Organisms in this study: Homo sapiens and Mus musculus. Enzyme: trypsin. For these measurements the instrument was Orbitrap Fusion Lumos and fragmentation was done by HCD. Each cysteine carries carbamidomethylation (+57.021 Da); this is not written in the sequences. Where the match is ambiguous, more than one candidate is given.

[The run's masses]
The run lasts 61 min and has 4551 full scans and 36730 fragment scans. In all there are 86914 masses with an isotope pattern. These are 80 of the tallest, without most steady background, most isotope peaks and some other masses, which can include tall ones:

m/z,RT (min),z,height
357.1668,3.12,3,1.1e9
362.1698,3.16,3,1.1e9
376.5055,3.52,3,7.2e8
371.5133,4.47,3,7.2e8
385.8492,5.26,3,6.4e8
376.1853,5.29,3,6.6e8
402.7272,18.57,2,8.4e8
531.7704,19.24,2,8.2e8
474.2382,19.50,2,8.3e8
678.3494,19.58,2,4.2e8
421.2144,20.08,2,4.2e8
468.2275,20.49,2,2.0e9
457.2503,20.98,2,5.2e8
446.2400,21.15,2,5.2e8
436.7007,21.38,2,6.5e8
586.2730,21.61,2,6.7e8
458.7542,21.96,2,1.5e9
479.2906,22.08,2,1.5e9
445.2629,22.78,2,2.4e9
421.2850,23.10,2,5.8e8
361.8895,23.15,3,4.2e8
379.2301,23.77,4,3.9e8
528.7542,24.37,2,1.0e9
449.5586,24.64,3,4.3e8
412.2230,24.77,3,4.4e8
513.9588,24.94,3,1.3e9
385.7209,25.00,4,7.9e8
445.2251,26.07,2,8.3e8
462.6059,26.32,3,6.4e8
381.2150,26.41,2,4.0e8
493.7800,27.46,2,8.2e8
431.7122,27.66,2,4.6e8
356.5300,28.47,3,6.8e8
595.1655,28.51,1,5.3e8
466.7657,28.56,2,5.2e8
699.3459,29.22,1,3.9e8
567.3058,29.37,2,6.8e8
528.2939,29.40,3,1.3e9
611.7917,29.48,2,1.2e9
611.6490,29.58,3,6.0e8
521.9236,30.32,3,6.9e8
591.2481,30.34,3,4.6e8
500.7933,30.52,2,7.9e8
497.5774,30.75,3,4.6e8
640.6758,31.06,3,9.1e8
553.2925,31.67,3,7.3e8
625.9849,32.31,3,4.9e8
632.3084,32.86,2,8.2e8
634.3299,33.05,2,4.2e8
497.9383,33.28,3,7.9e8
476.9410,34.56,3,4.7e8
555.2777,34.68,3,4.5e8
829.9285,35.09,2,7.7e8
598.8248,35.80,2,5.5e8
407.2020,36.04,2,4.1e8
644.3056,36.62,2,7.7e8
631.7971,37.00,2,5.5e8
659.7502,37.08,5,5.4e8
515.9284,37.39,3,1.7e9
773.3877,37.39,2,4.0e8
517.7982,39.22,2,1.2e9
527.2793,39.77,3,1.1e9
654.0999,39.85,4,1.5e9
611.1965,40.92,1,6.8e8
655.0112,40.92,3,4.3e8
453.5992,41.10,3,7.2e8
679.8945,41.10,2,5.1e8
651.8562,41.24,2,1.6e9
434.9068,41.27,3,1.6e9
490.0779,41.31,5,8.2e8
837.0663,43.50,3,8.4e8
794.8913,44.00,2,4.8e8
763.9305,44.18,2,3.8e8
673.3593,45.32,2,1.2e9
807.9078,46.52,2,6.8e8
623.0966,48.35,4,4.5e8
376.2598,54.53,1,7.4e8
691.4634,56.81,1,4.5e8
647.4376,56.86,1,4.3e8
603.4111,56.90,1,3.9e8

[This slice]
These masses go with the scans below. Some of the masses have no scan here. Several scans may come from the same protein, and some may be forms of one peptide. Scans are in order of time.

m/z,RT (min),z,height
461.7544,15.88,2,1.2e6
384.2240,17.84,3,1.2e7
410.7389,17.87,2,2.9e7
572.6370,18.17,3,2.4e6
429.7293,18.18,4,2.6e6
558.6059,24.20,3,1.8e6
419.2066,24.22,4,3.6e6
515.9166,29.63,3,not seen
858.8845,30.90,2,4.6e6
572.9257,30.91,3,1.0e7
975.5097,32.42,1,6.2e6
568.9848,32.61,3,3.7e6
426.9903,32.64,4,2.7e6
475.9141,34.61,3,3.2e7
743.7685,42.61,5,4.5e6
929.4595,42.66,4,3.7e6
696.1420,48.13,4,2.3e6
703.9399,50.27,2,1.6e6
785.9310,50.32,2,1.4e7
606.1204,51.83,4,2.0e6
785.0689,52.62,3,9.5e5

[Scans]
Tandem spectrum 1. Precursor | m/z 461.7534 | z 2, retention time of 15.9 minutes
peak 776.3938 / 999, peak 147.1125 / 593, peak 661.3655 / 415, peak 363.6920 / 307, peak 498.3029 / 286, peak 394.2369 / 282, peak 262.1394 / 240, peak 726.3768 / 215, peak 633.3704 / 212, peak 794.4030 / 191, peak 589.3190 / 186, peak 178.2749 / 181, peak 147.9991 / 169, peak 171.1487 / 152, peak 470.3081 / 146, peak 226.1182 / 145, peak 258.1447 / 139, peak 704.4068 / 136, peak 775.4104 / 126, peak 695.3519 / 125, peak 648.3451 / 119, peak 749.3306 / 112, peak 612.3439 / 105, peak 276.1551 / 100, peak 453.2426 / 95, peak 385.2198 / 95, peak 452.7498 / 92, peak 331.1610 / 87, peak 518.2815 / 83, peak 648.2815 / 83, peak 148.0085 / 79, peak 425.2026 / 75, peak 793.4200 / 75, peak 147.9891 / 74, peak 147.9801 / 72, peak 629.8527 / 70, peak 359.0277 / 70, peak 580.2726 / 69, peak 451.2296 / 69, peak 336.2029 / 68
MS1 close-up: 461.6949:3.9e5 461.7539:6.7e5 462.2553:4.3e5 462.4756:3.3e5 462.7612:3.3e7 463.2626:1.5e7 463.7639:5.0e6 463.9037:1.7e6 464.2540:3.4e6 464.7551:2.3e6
First choice: LRDLYDK - 60%
Peak identities: y1 (147.1125) | y2 (262.1394) | b3 (385.2198) | y3 (425.2026) | prec-H2O++ (452.7498) | prec-NH3++ (453.2426) | a4 (470.3081) | b4 (498.3029) | a5 (633.3704) | b5 (661.3655) | b6 (776.3938)

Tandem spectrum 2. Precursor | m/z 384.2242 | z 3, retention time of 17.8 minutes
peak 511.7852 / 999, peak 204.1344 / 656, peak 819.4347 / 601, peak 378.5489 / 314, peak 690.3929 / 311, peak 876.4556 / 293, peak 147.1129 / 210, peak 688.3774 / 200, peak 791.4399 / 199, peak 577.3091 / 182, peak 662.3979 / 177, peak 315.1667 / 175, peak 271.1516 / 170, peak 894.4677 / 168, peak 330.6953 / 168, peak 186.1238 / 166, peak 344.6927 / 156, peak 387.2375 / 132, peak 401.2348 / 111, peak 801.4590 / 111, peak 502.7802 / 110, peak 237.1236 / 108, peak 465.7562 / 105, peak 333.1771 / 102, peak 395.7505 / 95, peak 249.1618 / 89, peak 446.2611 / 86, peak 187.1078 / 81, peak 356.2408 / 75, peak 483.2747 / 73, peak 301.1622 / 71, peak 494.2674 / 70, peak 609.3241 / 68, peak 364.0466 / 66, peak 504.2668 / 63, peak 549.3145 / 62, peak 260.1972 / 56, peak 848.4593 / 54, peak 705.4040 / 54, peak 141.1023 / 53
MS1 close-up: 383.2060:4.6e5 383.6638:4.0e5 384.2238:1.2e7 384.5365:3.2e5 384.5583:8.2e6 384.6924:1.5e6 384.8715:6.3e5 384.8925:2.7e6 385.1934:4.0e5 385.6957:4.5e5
First choice: KGSRIYLEGK - 99%
Source protein: Single-stranded DNA-binding protein, mitochondrial (SSBP1, Q04837)
Peak identities: y1 (147.1129) | b2 (186.1238) | y2-NH3 (187.1078) | y2 (204.1344) | int GSR (301.1622) | y3-H2O (315.1667) | y3 (333.1771) | b6-NH3++ (344.6927) | prec-NH3+++ (378.5489) | b7-NH3++ (401.2348) | y4 (446.2611) | b8-NH3++ (465.7562) | y8++ (483.2747) | b9-NH3++ (494.2674) | b9++ (502.7802) | y9++ (511.7852) | y5 (609.3241) | b6-NH3 (688.3774) | b6 (705.4040) | b7-NH3 (801.4590)

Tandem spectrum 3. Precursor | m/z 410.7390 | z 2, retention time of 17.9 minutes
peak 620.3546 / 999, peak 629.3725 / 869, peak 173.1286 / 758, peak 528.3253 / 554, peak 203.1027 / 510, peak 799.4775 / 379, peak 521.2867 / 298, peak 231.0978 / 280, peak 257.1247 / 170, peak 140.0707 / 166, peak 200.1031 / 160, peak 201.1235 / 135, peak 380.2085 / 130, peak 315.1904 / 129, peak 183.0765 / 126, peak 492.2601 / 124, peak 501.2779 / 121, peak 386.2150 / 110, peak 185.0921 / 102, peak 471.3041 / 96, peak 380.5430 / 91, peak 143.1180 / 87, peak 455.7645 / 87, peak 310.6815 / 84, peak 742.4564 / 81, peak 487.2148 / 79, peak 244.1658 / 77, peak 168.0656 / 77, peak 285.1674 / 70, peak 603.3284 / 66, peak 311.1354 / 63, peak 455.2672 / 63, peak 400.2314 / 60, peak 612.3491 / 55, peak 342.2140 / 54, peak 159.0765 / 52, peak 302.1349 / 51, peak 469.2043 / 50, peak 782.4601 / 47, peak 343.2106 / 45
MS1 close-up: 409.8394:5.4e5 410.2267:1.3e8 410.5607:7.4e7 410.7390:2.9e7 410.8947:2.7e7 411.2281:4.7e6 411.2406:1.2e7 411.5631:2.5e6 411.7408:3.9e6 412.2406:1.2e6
First choice: SIVSRMK - 55%
Source protein: Intron Large complex component GCFC2 (GCFC2, P16383), if the peptide is right
Peak identities: a2 (173.1286) | b2 (201.1235) | y5++ (310.6815) | int VSR (343.2106) | y4 (521.2867) | y5-NH3 (603.3284) | y5 (620.3546)
Apparently also in the isolation window: TEAQGITGARPK/3 at m/z 410.23, with b2 (231.0978) | y2 (244.1658) | b3 (302.1349) | y4 (471.3041) | b5 (487.2148) | y5 (528.3253) | y6 (629.3725) | y7 (742.4564) | y8 (799.4775)

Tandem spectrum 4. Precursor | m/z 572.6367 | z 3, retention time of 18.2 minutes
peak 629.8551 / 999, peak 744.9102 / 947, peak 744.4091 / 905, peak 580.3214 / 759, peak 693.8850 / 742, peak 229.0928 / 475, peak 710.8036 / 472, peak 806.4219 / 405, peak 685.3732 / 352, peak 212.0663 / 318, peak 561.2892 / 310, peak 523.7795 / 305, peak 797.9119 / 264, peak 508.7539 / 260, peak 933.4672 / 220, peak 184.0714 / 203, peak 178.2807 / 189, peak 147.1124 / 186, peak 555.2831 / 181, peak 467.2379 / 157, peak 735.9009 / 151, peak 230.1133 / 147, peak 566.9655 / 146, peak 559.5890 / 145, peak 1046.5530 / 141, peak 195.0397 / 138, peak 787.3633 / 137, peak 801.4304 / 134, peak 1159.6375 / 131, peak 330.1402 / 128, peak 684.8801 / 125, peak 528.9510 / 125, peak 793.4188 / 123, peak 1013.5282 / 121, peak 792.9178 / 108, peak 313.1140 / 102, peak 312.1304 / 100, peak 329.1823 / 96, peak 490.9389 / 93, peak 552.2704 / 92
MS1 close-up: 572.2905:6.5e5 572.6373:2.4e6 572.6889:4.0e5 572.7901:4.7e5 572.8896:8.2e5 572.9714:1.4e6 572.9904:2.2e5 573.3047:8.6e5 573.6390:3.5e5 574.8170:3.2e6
First choice: NNTQVLINCRNNKK - 99%
Source protein: Small nuclear ribonucleoprotein Sm D2 (SNRPD2, P62316)
Peak identities: y1 (147.1124) | b2-NH3 (212.0663) | b2 (229.0928) | int TQ (230.1133) | b3-H2O (312.1304) | b3-NH3 (313.1140) | int TQV (329.1823) | b3 (330.1402) | y7++ (467.2379) | y8++ (523.7795) | prec-NH3+++ (566.9655) | y9++ (580.3214) | y10++ (629.8551) | y11-NH3++ (685.3732) | y11++ (693.8850) | y12-NH3++ (735.9009) | y12++ (744.4091) | y12++ isotope (744.9102) | y13-NH3++ (792.9178) | y13-NH3++ isotope (793.4188) | y13++ (801.4304) | y7 (933.4672) | y8 (1046.5530) | y9 (1159.6375)

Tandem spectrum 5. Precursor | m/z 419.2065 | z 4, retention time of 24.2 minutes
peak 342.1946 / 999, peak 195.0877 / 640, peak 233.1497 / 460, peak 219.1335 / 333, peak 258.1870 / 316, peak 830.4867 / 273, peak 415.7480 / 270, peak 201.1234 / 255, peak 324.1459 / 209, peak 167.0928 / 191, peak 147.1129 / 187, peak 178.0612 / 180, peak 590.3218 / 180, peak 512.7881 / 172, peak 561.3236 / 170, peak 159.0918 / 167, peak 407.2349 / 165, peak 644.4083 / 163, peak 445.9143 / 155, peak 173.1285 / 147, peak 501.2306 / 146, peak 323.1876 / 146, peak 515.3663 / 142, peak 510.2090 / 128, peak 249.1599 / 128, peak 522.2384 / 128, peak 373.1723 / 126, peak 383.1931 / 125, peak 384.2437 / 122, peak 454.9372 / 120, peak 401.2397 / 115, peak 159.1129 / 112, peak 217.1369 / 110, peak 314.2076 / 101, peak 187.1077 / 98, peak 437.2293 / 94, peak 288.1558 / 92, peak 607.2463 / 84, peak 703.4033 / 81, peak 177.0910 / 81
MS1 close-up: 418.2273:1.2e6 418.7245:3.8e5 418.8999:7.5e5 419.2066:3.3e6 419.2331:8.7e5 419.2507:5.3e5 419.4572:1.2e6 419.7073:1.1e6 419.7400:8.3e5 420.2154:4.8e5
First choice: LWHPNHEELQQDK - 90%
Source protein: Transcriptional adapter 1 (TADA1, Q96BN2)
Peak identities: y1 (147.1129) | imm(W) (159.0918) | y3-NH3 (373.1723) | b3 (437.2293) | y4-NH3 (501.2306) | b8++ (522.2384)

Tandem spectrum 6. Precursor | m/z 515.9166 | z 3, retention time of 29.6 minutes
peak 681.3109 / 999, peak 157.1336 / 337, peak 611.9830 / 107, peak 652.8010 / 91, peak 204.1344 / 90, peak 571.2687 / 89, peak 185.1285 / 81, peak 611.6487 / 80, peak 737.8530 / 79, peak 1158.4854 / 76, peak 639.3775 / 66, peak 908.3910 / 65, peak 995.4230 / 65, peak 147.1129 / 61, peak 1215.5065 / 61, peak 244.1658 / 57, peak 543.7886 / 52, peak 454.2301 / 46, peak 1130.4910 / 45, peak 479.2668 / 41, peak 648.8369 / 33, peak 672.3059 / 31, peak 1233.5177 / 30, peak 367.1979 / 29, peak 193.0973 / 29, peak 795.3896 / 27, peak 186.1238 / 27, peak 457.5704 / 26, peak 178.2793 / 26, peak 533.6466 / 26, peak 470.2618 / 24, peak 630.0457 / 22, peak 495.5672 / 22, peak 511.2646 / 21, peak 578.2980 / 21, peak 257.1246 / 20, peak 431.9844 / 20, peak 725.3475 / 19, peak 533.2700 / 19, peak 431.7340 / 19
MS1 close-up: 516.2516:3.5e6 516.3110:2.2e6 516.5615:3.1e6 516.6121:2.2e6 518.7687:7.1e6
First choice: ALGYMERAAESYGK - 99%
Source protein: General transcription factor 3C polypeptide 3 (GTF3C3, Q9Y5Q9)
Peak identities: y1 (147.1129) | a2 (157.1336) | b2 (185.1285) | y2-H2O (186.1238) | y2 (204.1344) | y3 (367.1979) | y4 (454.2301) | y10++ (571.2687) | y11++ (652.8010) | y12-H2O++ (672.3059) | y12++ (681.3109) | y7 (725.3475) | y13++ (737.8530)

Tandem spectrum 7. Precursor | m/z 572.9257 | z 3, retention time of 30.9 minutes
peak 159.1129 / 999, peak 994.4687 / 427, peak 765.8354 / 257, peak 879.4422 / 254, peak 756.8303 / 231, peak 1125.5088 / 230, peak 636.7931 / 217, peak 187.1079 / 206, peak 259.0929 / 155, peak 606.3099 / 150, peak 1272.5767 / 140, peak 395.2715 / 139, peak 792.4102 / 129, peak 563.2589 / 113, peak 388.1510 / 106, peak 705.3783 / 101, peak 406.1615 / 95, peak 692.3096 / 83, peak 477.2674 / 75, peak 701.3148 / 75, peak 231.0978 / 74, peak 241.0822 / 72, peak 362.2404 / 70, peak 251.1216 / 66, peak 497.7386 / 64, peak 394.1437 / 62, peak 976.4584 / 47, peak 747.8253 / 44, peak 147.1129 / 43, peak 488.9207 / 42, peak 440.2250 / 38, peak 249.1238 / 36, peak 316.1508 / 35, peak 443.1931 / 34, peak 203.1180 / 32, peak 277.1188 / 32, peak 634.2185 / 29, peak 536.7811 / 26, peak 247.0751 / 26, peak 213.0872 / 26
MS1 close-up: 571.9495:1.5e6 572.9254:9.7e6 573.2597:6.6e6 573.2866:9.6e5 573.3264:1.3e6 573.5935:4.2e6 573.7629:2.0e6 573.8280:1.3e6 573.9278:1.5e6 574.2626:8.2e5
First choice: SVEEFMDSSVEDSKK - 99%
Source protein: Intron Large complex component GCFC2 (GCFC2, P16383)
Peak identities: y1 (147.1129) | a2 (159.1129) | b2 (187.1079) | int EE-CO (231.0978) | int EE-H2O (241.0822) | int MD (247.0751) | int EF-CO (249.1238) | int EE (259.0929) | int EF (277.1188) | b3 (316.1508) | y3 (362.2404) | int EEF-H2O (388.1510) | int FMD (394.1437) | int EEF (406.1615) | y8++ (440.2250) | y4 (477.2674) | y9++ (497.7386) | y10++ (563.2589) | y5 (606.3099) | y11++ (636.7931) | y12-H2O++ (692.3096) | y12++ (701.3148) | y6 (705.3783) | y13-H2O++ (756.8303) | y13++ (765.8354) | y7 (792.4102) | y8 (879.4422) | y9-H2O (976.4584) | y9 (994.4687) | y10 (1125.5088) | y11 (1272.5767)

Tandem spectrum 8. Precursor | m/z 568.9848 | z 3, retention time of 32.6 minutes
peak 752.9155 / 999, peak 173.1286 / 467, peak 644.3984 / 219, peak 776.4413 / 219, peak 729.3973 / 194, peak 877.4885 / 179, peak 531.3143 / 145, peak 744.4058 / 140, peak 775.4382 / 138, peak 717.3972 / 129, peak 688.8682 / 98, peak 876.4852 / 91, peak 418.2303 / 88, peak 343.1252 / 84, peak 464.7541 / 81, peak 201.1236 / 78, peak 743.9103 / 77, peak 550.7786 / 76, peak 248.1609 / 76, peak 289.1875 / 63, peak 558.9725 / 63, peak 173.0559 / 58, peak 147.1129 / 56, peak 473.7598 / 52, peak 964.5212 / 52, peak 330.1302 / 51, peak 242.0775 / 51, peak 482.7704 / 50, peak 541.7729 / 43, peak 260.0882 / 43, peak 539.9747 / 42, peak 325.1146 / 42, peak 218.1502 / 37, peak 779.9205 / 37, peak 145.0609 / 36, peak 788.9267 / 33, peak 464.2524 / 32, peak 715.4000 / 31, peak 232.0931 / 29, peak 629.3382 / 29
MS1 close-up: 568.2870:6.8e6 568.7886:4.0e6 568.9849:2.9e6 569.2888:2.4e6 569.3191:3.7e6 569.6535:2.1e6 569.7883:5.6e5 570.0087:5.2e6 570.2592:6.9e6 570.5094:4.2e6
First choice: SIANLIERRQFETK - 90%
Source protein: DNA-directed RNA polymerase III subunit RPC3 (POLR3C, Q9BUI4)
Peak identities: y1 (147.1129) | a2 (173.1286) | b2 (201.1236) | y2 (248.1609) | y7-H2O++ (473.7598) | y7++ (482.7704) | y13+++ (539.9747) | y11++ (717.3972) | b12++ (729.3973) | y12-H2O++ (743.9103) | y12-NH3++ (744.4058) | y12++ (752.9155) | b13++ (779.9205)
Apparently also in the isolation window: DGSTMLIEAAK/2 at m/z 568.29, with b2 (173.0559) | y2 (218.1502) | b3 (260.0882) | y3 (289.1875) | y4 (418.2303) | y5 (531.3143) | y6 (644.3984) | y7 (775.4382) | y8 (876.4852)

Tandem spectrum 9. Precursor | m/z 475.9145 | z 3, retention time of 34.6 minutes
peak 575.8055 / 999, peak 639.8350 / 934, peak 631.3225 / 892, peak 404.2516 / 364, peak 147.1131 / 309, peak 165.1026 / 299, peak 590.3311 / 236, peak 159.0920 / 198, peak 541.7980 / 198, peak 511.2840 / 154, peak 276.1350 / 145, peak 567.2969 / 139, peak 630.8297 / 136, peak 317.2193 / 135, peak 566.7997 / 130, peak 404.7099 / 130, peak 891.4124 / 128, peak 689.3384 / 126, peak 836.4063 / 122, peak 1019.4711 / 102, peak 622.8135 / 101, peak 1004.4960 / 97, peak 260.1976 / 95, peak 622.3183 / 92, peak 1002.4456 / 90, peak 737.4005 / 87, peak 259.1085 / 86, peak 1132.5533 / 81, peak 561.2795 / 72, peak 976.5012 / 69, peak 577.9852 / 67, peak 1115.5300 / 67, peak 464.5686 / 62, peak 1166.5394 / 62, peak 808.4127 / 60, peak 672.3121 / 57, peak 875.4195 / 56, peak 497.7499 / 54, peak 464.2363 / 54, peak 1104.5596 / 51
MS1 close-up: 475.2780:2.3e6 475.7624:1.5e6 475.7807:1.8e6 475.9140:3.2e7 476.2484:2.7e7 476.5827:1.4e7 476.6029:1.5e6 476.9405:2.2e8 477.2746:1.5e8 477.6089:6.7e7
First choice: FQERQFWSGLK - 99%
Source protein: Intron Large complex component GCFC2 (GCFC2, P16383)
Peak identities: y1 (147.1131) | imm(W) (159.0920) | b2-NH3 (259.1085) | y2 (260.1976) | b2 (276.1350) | y3 (317.2193) | y4 (404.2516) | y8++ (511.2840) | b4 (561.2795) | y9-H2O++ (566.7997) | y9-NH3++ (567.2969) | y9++ (575.8055) | y5 (590.3311) | y10-H2O++ (630.8297) | y10-NH3++ (631.3225) | y10++ (639.8350) | b5-NH3 (672.3121) | b5 (689.3384) | y6 (737.4005) | a6 (808.4127) | b6 (836.4063) | b9 (1166.5394)

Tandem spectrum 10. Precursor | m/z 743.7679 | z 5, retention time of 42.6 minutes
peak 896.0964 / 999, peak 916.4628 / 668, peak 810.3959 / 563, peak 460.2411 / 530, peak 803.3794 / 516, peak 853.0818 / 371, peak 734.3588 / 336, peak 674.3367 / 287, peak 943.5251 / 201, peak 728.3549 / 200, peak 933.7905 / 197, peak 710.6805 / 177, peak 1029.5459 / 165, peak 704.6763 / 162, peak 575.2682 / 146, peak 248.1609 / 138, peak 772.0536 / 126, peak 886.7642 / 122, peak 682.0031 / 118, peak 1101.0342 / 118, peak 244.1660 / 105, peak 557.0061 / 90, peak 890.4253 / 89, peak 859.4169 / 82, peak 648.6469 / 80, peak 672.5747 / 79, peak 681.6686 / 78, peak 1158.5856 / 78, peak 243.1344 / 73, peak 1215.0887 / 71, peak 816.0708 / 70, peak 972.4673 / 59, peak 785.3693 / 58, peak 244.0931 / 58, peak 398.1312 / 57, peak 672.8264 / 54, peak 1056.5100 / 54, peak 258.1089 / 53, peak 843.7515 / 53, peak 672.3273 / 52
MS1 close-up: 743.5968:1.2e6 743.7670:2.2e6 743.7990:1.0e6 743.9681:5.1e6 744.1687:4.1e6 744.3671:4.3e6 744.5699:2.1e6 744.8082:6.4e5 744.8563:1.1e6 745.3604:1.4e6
First choice: LQEEERERRDNYVPEVSALDQEIIEVDPDTK - 98%
Source protein: Small ribosomal subunit protein eS17 (RPS17, P08708)
Peak identities: int EI (243.1344) | int DQ (244.0931) | y2 (248.1609) | int QE (258.1089) | y4 (460.2411) | y5 (575.2682) | b15+++ (648.6469) | y6 (674.3367) | b16+++ (681.6686) | b16+++ isotope (682.0031) | b17+++ (710.6805) | b11++ (728.3549) | b18+++ (734.3588) | b19+++ (772.0536) | y7 (803.3794) | b20+++ (810.3959) | b21+++ (853.0818) | b13++ (859.4169) | b22+++ (896.0964) | y8 (916.4628) | b23+++ (933.7905) | b15++ (972.4673) | y9 (1029.5459) | b17-H2O++ (1056.5100) | b18++ (1101.0342) | y10 (1158.5856) | b20++ (1215.0887)

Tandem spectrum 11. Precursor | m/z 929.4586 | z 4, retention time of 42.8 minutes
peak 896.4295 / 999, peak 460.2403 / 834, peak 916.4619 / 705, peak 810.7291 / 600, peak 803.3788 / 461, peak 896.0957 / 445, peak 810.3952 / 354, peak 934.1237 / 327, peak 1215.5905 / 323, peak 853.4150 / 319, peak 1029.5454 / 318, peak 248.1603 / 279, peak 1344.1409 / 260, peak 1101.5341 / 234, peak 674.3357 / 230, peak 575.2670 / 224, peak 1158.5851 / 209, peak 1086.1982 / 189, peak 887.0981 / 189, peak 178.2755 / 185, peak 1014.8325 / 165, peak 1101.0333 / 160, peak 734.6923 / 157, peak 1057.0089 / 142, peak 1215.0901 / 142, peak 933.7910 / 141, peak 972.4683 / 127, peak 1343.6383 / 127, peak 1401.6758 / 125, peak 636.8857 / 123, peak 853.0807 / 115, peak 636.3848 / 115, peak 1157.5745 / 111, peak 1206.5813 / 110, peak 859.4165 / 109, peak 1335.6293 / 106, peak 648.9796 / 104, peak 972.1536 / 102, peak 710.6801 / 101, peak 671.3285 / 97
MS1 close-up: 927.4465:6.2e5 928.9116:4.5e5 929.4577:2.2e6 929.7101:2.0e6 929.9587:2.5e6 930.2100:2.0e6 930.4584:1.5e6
The same neutral mass as scan 10, in a different charge state and at about the same time. Recurring here: scan 10's y2, y4, y5, y6, y7, y8, y9 and y10.
First choice: LQEEERERRDNYVPEVSALDQEIIEVDPDTK - 99%
Source protein: Small ribosomal subunit protein eS17 (RPS17, P08708)
Peak identities: y2 (248.1603) | y4 (460.2403) | y5 (575.2670) | b10++ (671.3285) | y6 (674.3357) | b17+++ (710.6801) | y7 (803.3788) | b20+++ (810.3952) | b20+++ isotope (810.7291) | b21+++ (853.0807) | b21+++ isotope (853.4150) | b13++ (859.4165) | b22+++ (896.0957) | b22+++ isotope (896.4295) | y8 (916.4619) | b23+++ (933.7910) | b23+++ isotope (934.1237) | b15++ (972.4683) | y9 (1029.5454) | b17-NH3++ (1057.0089) | b18++ (1101.0333) | b18++ isotope (1101.5341) | b19++ (1157.5745) | y10 (1158.5851) | b20-NH3++ (1206.5813) | b20++ (1215.0901) | b20++ isotope (1215.5905) | b22++ (1343.6383) | b22++ isotope (1344.1409) | y12 (1401.6758)

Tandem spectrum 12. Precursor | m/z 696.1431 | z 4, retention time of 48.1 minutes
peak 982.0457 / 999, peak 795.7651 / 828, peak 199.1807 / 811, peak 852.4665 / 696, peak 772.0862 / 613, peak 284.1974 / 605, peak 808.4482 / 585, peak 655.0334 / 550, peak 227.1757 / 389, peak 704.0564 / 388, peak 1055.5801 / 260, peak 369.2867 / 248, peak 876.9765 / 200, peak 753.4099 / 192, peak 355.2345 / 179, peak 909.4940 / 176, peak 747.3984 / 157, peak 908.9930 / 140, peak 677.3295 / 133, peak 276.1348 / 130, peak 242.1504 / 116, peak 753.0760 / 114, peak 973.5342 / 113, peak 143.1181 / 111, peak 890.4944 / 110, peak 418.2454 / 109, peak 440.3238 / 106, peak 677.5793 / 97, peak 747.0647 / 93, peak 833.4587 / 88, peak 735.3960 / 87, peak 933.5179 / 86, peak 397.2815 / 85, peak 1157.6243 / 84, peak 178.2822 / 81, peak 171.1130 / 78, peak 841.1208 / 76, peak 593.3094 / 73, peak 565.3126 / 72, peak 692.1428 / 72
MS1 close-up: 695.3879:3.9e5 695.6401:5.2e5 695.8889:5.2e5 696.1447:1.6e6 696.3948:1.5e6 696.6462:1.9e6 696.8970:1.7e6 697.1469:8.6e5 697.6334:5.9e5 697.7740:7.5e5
First choice: LLGLAGFFPLHPMMITNAERLRRK - 90%
Source protein: Small ribosomal subunit protein bS16m (MRPS16, Q9Y3D3)
Peak identities: int LG-CO (143.1181) | int LG (171.1130) | a2 (199.1807) | b2 (227.1757) | int GLA (242.1504) | int AGF (276.1348) | b3 (284.1974) | int LGLA (355.2345) | a4 (369.2867) | b4 (397.2815) | y16+++ (655.0334) | y17+++ (704.0564) | y18+++ (753.0760) | y18+++ isotope (753.4099) | y19+++ (772.0862) | y20+++ (795.7651) | y13++ (808.4482) | y21+++ (833.4587) | y22+++ (852.4665) | y14++ (876.9765) | y15++ (933.5179) | y16-NH3++ (973.5342) | y16++ (982.0457) | y17++ (1055.5801) | y19++ (1157.6243)

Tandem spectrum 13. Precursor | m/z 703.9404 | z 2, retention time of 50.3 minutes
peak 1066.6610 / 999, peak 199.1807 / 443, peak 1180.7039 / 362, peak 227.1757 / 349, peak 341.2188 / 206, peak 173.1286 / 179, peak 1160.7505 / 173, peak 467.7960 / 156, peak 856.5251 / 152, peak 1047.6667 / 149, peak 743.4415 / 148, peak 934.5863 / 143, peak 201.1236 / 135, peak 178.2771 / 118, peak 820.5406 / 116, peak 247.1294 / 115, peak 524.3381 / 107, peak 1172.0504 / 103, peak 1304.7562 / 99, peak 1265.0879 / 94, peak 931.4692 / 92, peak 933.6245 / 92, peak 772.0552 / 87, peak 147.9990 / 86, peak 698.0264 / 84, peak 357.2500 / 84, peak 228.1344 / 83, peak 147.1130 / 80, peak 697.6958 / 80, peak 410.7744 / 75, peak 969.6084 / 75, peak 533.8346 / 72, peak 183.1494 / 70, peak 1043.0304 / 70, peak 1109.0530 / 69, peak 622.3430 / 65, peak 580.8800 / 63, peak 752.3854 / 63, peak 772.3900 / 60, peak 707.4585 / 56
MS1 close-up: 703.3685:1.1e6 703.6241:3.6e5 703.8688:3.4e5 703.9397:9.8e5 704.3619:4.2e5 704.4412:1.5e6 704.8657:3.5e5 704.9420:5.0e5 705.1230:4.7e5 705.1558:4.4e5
First choice: LLNPLIRVQLID - 99%
Source protein: Intron Large complex component GCFC2 (GCFC2, P16383)
Peak identities: a2 (199.1807) | b2 (227.1757) | int LN (228.1344) | y2 (247.1294) | b3 (341.2188) | b7++ (410.7744) | b9++ (524.3381) | y9++ (533.8346) | b10++ (580.8800) | int PLIRVQ (707.4585) | y6 (743.4415) | b7 (820.5406) | y7 (856.5251) | y8 (969.6084) | b9 (1047.6667) | y9 (1066.6610) | b10 (1160.7505) | y10 (1180.7039)

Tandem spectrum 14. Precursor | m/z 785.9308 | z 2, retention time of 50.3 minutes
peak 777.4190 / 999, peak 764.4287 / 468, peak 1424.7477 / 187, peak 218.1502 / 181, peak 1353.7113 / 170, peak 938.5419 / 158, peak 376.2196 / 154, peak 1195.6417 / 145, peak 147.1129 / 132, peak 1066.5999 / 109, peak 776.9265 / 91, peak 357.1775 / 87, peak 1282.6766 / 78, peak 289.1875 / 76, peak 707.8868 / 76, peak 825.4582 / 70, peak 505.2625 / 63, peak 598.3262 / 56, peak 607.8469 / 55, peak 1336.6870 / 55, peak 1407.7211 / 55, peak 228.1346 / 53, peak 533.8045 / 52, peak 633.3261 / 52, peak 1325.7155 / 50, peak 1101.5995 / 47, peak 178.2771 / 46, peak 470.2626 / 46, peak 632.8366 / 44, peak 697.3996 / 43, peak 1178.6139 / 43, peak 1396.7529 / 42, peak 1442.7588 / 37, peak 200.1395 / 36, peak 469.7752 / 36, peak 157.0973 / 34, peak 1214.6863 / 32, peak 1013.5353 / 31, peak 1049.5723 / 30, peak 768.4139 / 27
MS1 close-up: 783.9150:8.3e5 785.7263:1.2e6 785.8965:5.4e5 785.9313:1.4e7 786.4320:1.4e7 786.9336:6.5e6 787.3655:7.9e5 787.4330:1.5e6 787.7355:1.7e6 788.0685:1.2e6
First choice: [Carbamyl]-LAELARQLQESAAK - 80%
Source protein: HAUS augmin-like complex subunit 7 (HAUS7, Q99871), if the peptide is right
Peak identities: y1 (147.1129) | b1 (157.0973) | a2 (200.1395) | y2 (218.1502) | b2 (228.1346) | y3 (289.1875) | b3 (357.1775) | y4 (376.2196) | b8++ (469.7752) | b4 (470.2626) | y5 (505.2625) | b9++ (533.8045) | b10++ (598.3262) | y11++ (607.8469) | b11-H2O++ (632.8366) | y6 (633.3261) | b6 (697.3996) | y13++ (707.8868) | prec-H2O++ (776.9265) | prec-NH3++ (777.4190) | b7 (825.4582) | b8 (938.5419) | y9-NH3 (1013.5353) | b9-NH3 (1049.5723) | b9 (1066.5999) | y10 (1101.5995) | b10-NH3 (1178.6139) | b10 (1195.6417) | y11 (1214.6863) | b11 (1282.6766) | y12-H2O (1325.7155) | b12-NH3 (1336.6870) | b12 (1353.7113) | y13-H2O (1396.7529) | b13-NH3 (1407.7211) | b13 (1424.7477)

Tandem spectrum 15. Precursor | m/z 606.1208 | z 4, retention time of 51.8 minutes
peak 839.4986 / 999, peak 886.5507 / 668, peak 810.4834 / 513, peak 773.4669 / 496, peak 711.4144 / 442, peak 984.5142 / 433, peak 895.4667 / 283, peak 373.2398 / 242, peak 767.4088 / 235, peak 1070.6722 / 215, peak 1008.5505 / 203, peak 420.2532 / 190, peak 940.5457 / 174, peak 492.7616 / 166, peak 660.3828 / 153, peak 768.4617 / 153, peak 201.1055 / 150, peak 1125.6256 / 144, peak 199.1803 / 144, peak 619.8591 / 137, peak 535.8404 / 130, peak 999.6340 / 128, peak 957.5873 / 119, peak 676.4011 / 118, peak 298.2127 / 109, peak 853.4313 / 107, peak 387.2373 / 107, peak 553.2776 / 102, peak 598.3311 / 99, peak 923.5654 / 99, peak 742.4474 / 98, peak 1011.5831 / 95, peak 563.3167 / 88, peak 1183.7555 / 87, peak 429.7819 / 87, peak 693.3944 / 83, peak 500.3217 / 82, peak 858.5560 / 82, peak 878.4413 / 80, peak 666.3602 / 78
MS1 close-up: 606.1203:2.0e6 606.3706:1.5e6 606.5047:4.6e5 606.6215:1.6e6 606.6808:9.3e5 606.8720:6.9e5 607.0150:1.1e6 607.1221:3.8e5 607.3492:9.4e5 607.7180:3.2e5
First choice: LLNRYLIIALLNATPGPDVVKK - 99%
Source protein: Intron Large complex component GCFC2 (GCFC2, P16383)
Peak identities: a2 (199.1803) | int IIA (298.2127) | b6++ (387.2373) | y8++ (420.2532) | b8++ (500.3217) | b9++ (535.8404) | y11++ (563.3167) | y12++ (619.8591) | b5 (660.3828) | y13++ (676.4011) | y7 (742.4474) | y15++ (768.4617) | b6 (773.4669) | y8 (839.4986) | a7 (858.5560) | b7 (886.5507) | y9 (940.5457) | b8 (999.6340) | y10 (1011.5831) | b9 (1070.6722) | y11 (1125.6256) | b10 (1183.7555)
Apparently also in the isolation window: EVRAAALVLQTIWGYK/3 at m/z 606.68, with y4 (553.2776) | b6 (598.3311) | y5 (666.3602) | b7 (711.4144) | y6 (767.4088) | b8 (810.4834) | y7 (895.4667) | b9 (923.5654) | y8 (1008.5505)

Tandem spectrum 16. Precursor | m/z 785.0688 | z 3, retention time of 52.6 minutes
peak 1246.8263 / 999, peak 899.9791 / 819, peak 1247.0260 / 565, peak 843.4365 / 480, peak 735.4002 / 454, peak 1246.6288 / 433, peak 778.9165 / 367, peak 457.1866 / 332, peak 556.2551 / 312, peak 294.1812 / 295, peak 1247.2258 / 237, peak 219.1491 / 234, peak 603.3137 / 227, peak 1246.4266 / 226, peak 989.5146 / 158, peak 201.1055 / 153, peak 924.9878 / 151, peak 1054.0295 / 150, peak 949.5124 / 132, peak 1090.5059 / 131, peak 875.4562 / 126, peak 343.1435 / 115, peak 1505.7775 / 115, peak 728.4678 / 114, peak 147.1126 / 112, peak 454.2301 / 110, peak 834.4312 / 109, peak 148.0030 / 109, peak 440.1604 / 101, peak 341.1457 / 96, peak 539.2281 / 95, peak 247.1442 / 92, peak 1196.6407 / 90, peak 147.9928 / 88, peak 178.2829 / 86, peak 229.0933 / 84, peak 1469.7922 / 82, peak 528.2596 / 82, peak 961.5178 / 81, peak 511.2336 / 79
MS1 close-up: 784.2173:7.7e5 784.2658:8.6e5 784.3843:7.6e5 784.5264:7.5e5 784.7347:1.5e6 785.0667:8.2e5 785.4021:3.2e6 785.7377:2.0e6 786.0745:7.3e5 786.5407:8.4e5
First choice: KVFEEVQDDFCNIQNILLK selected as M+1 - 50%
Source protein: Intron Large complex component GCFC2 (GCFC2, P16383), if the peptide is right
Peak identities: y1 (147.1126) | y6 (728.4678) | b7-NH3 (843.4365) | y17-H2O++ (1054.0295) | b9 (1090.5059)

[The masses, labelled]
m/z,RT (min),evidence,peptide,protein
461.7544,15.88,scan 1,LRDLYDK (uncertain),-
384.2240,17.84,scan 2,KGSRIYLEGK,SSBP1
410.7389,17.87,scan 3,SIVSRMK (uncertain),"GCFC2, if the peptide is right"
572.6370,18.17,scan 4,NNTQVLINCRNNKK,SNRPD2
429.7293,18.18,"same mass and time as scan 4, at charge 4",NNTQVLINCRNNKK,SNRPD2
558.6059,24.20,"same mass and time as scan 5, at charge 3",LWHPNHEELQQDK,TADA1
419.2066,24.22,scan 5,LWHPNHEELQQDK,TADA1
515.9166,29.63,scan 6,ALGYMERAAESYGK,GTF3C3
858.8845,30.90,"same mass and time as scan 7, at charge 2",SVEEFMDSSVEDSKK,GCFC2
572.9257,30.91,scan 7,SVEEFMDSSVEDSKK,GCFC2
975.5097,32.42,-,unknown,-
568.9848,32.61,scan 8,SIANLIERRQFETK,POLR3C
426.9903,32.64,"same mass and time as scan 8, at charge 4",SIANLIERRQFETK,POLR3C
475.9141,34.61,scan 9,FQERQFWSGLK,GCFC2
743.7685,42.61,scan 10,LQEEERERRDNYVPEVSALDQEIIEVDPDTK,RPS17
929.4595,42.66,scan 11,LQEEERERRDNYVPEVSALDQEIIEVDPDTK,RPS17
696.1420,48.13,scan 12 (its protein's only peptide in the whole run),LLGLAGFFPLHPMMITNAERLRRK,MRPS16 (rests on one peptide)
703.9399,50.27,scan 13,LLNPLIRVQLID,GCFC2
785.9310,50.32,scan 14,[Carbamyl]-LAELARQLQESAAK (uncertain),"HAUS7, if the peptide is right"
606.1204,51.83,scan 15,LLNRYLIIALLNATPGPDVVKK,GCFC2
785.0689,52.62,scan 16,KVFEEVQDDFCNIQNILLK selected as M+1 (uncertain),"GCFC2, if the peptide is right"

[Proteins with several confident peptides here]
- Scans 7, 9, 13 and 15: 4 peptides of Intron Large complex component GCFC2 (GCFC2, P16383). These scans cover residues 497-508, 527-541, 642-652 and 677-698 of its 781 residues. Scans 3 and 16 may belong here too.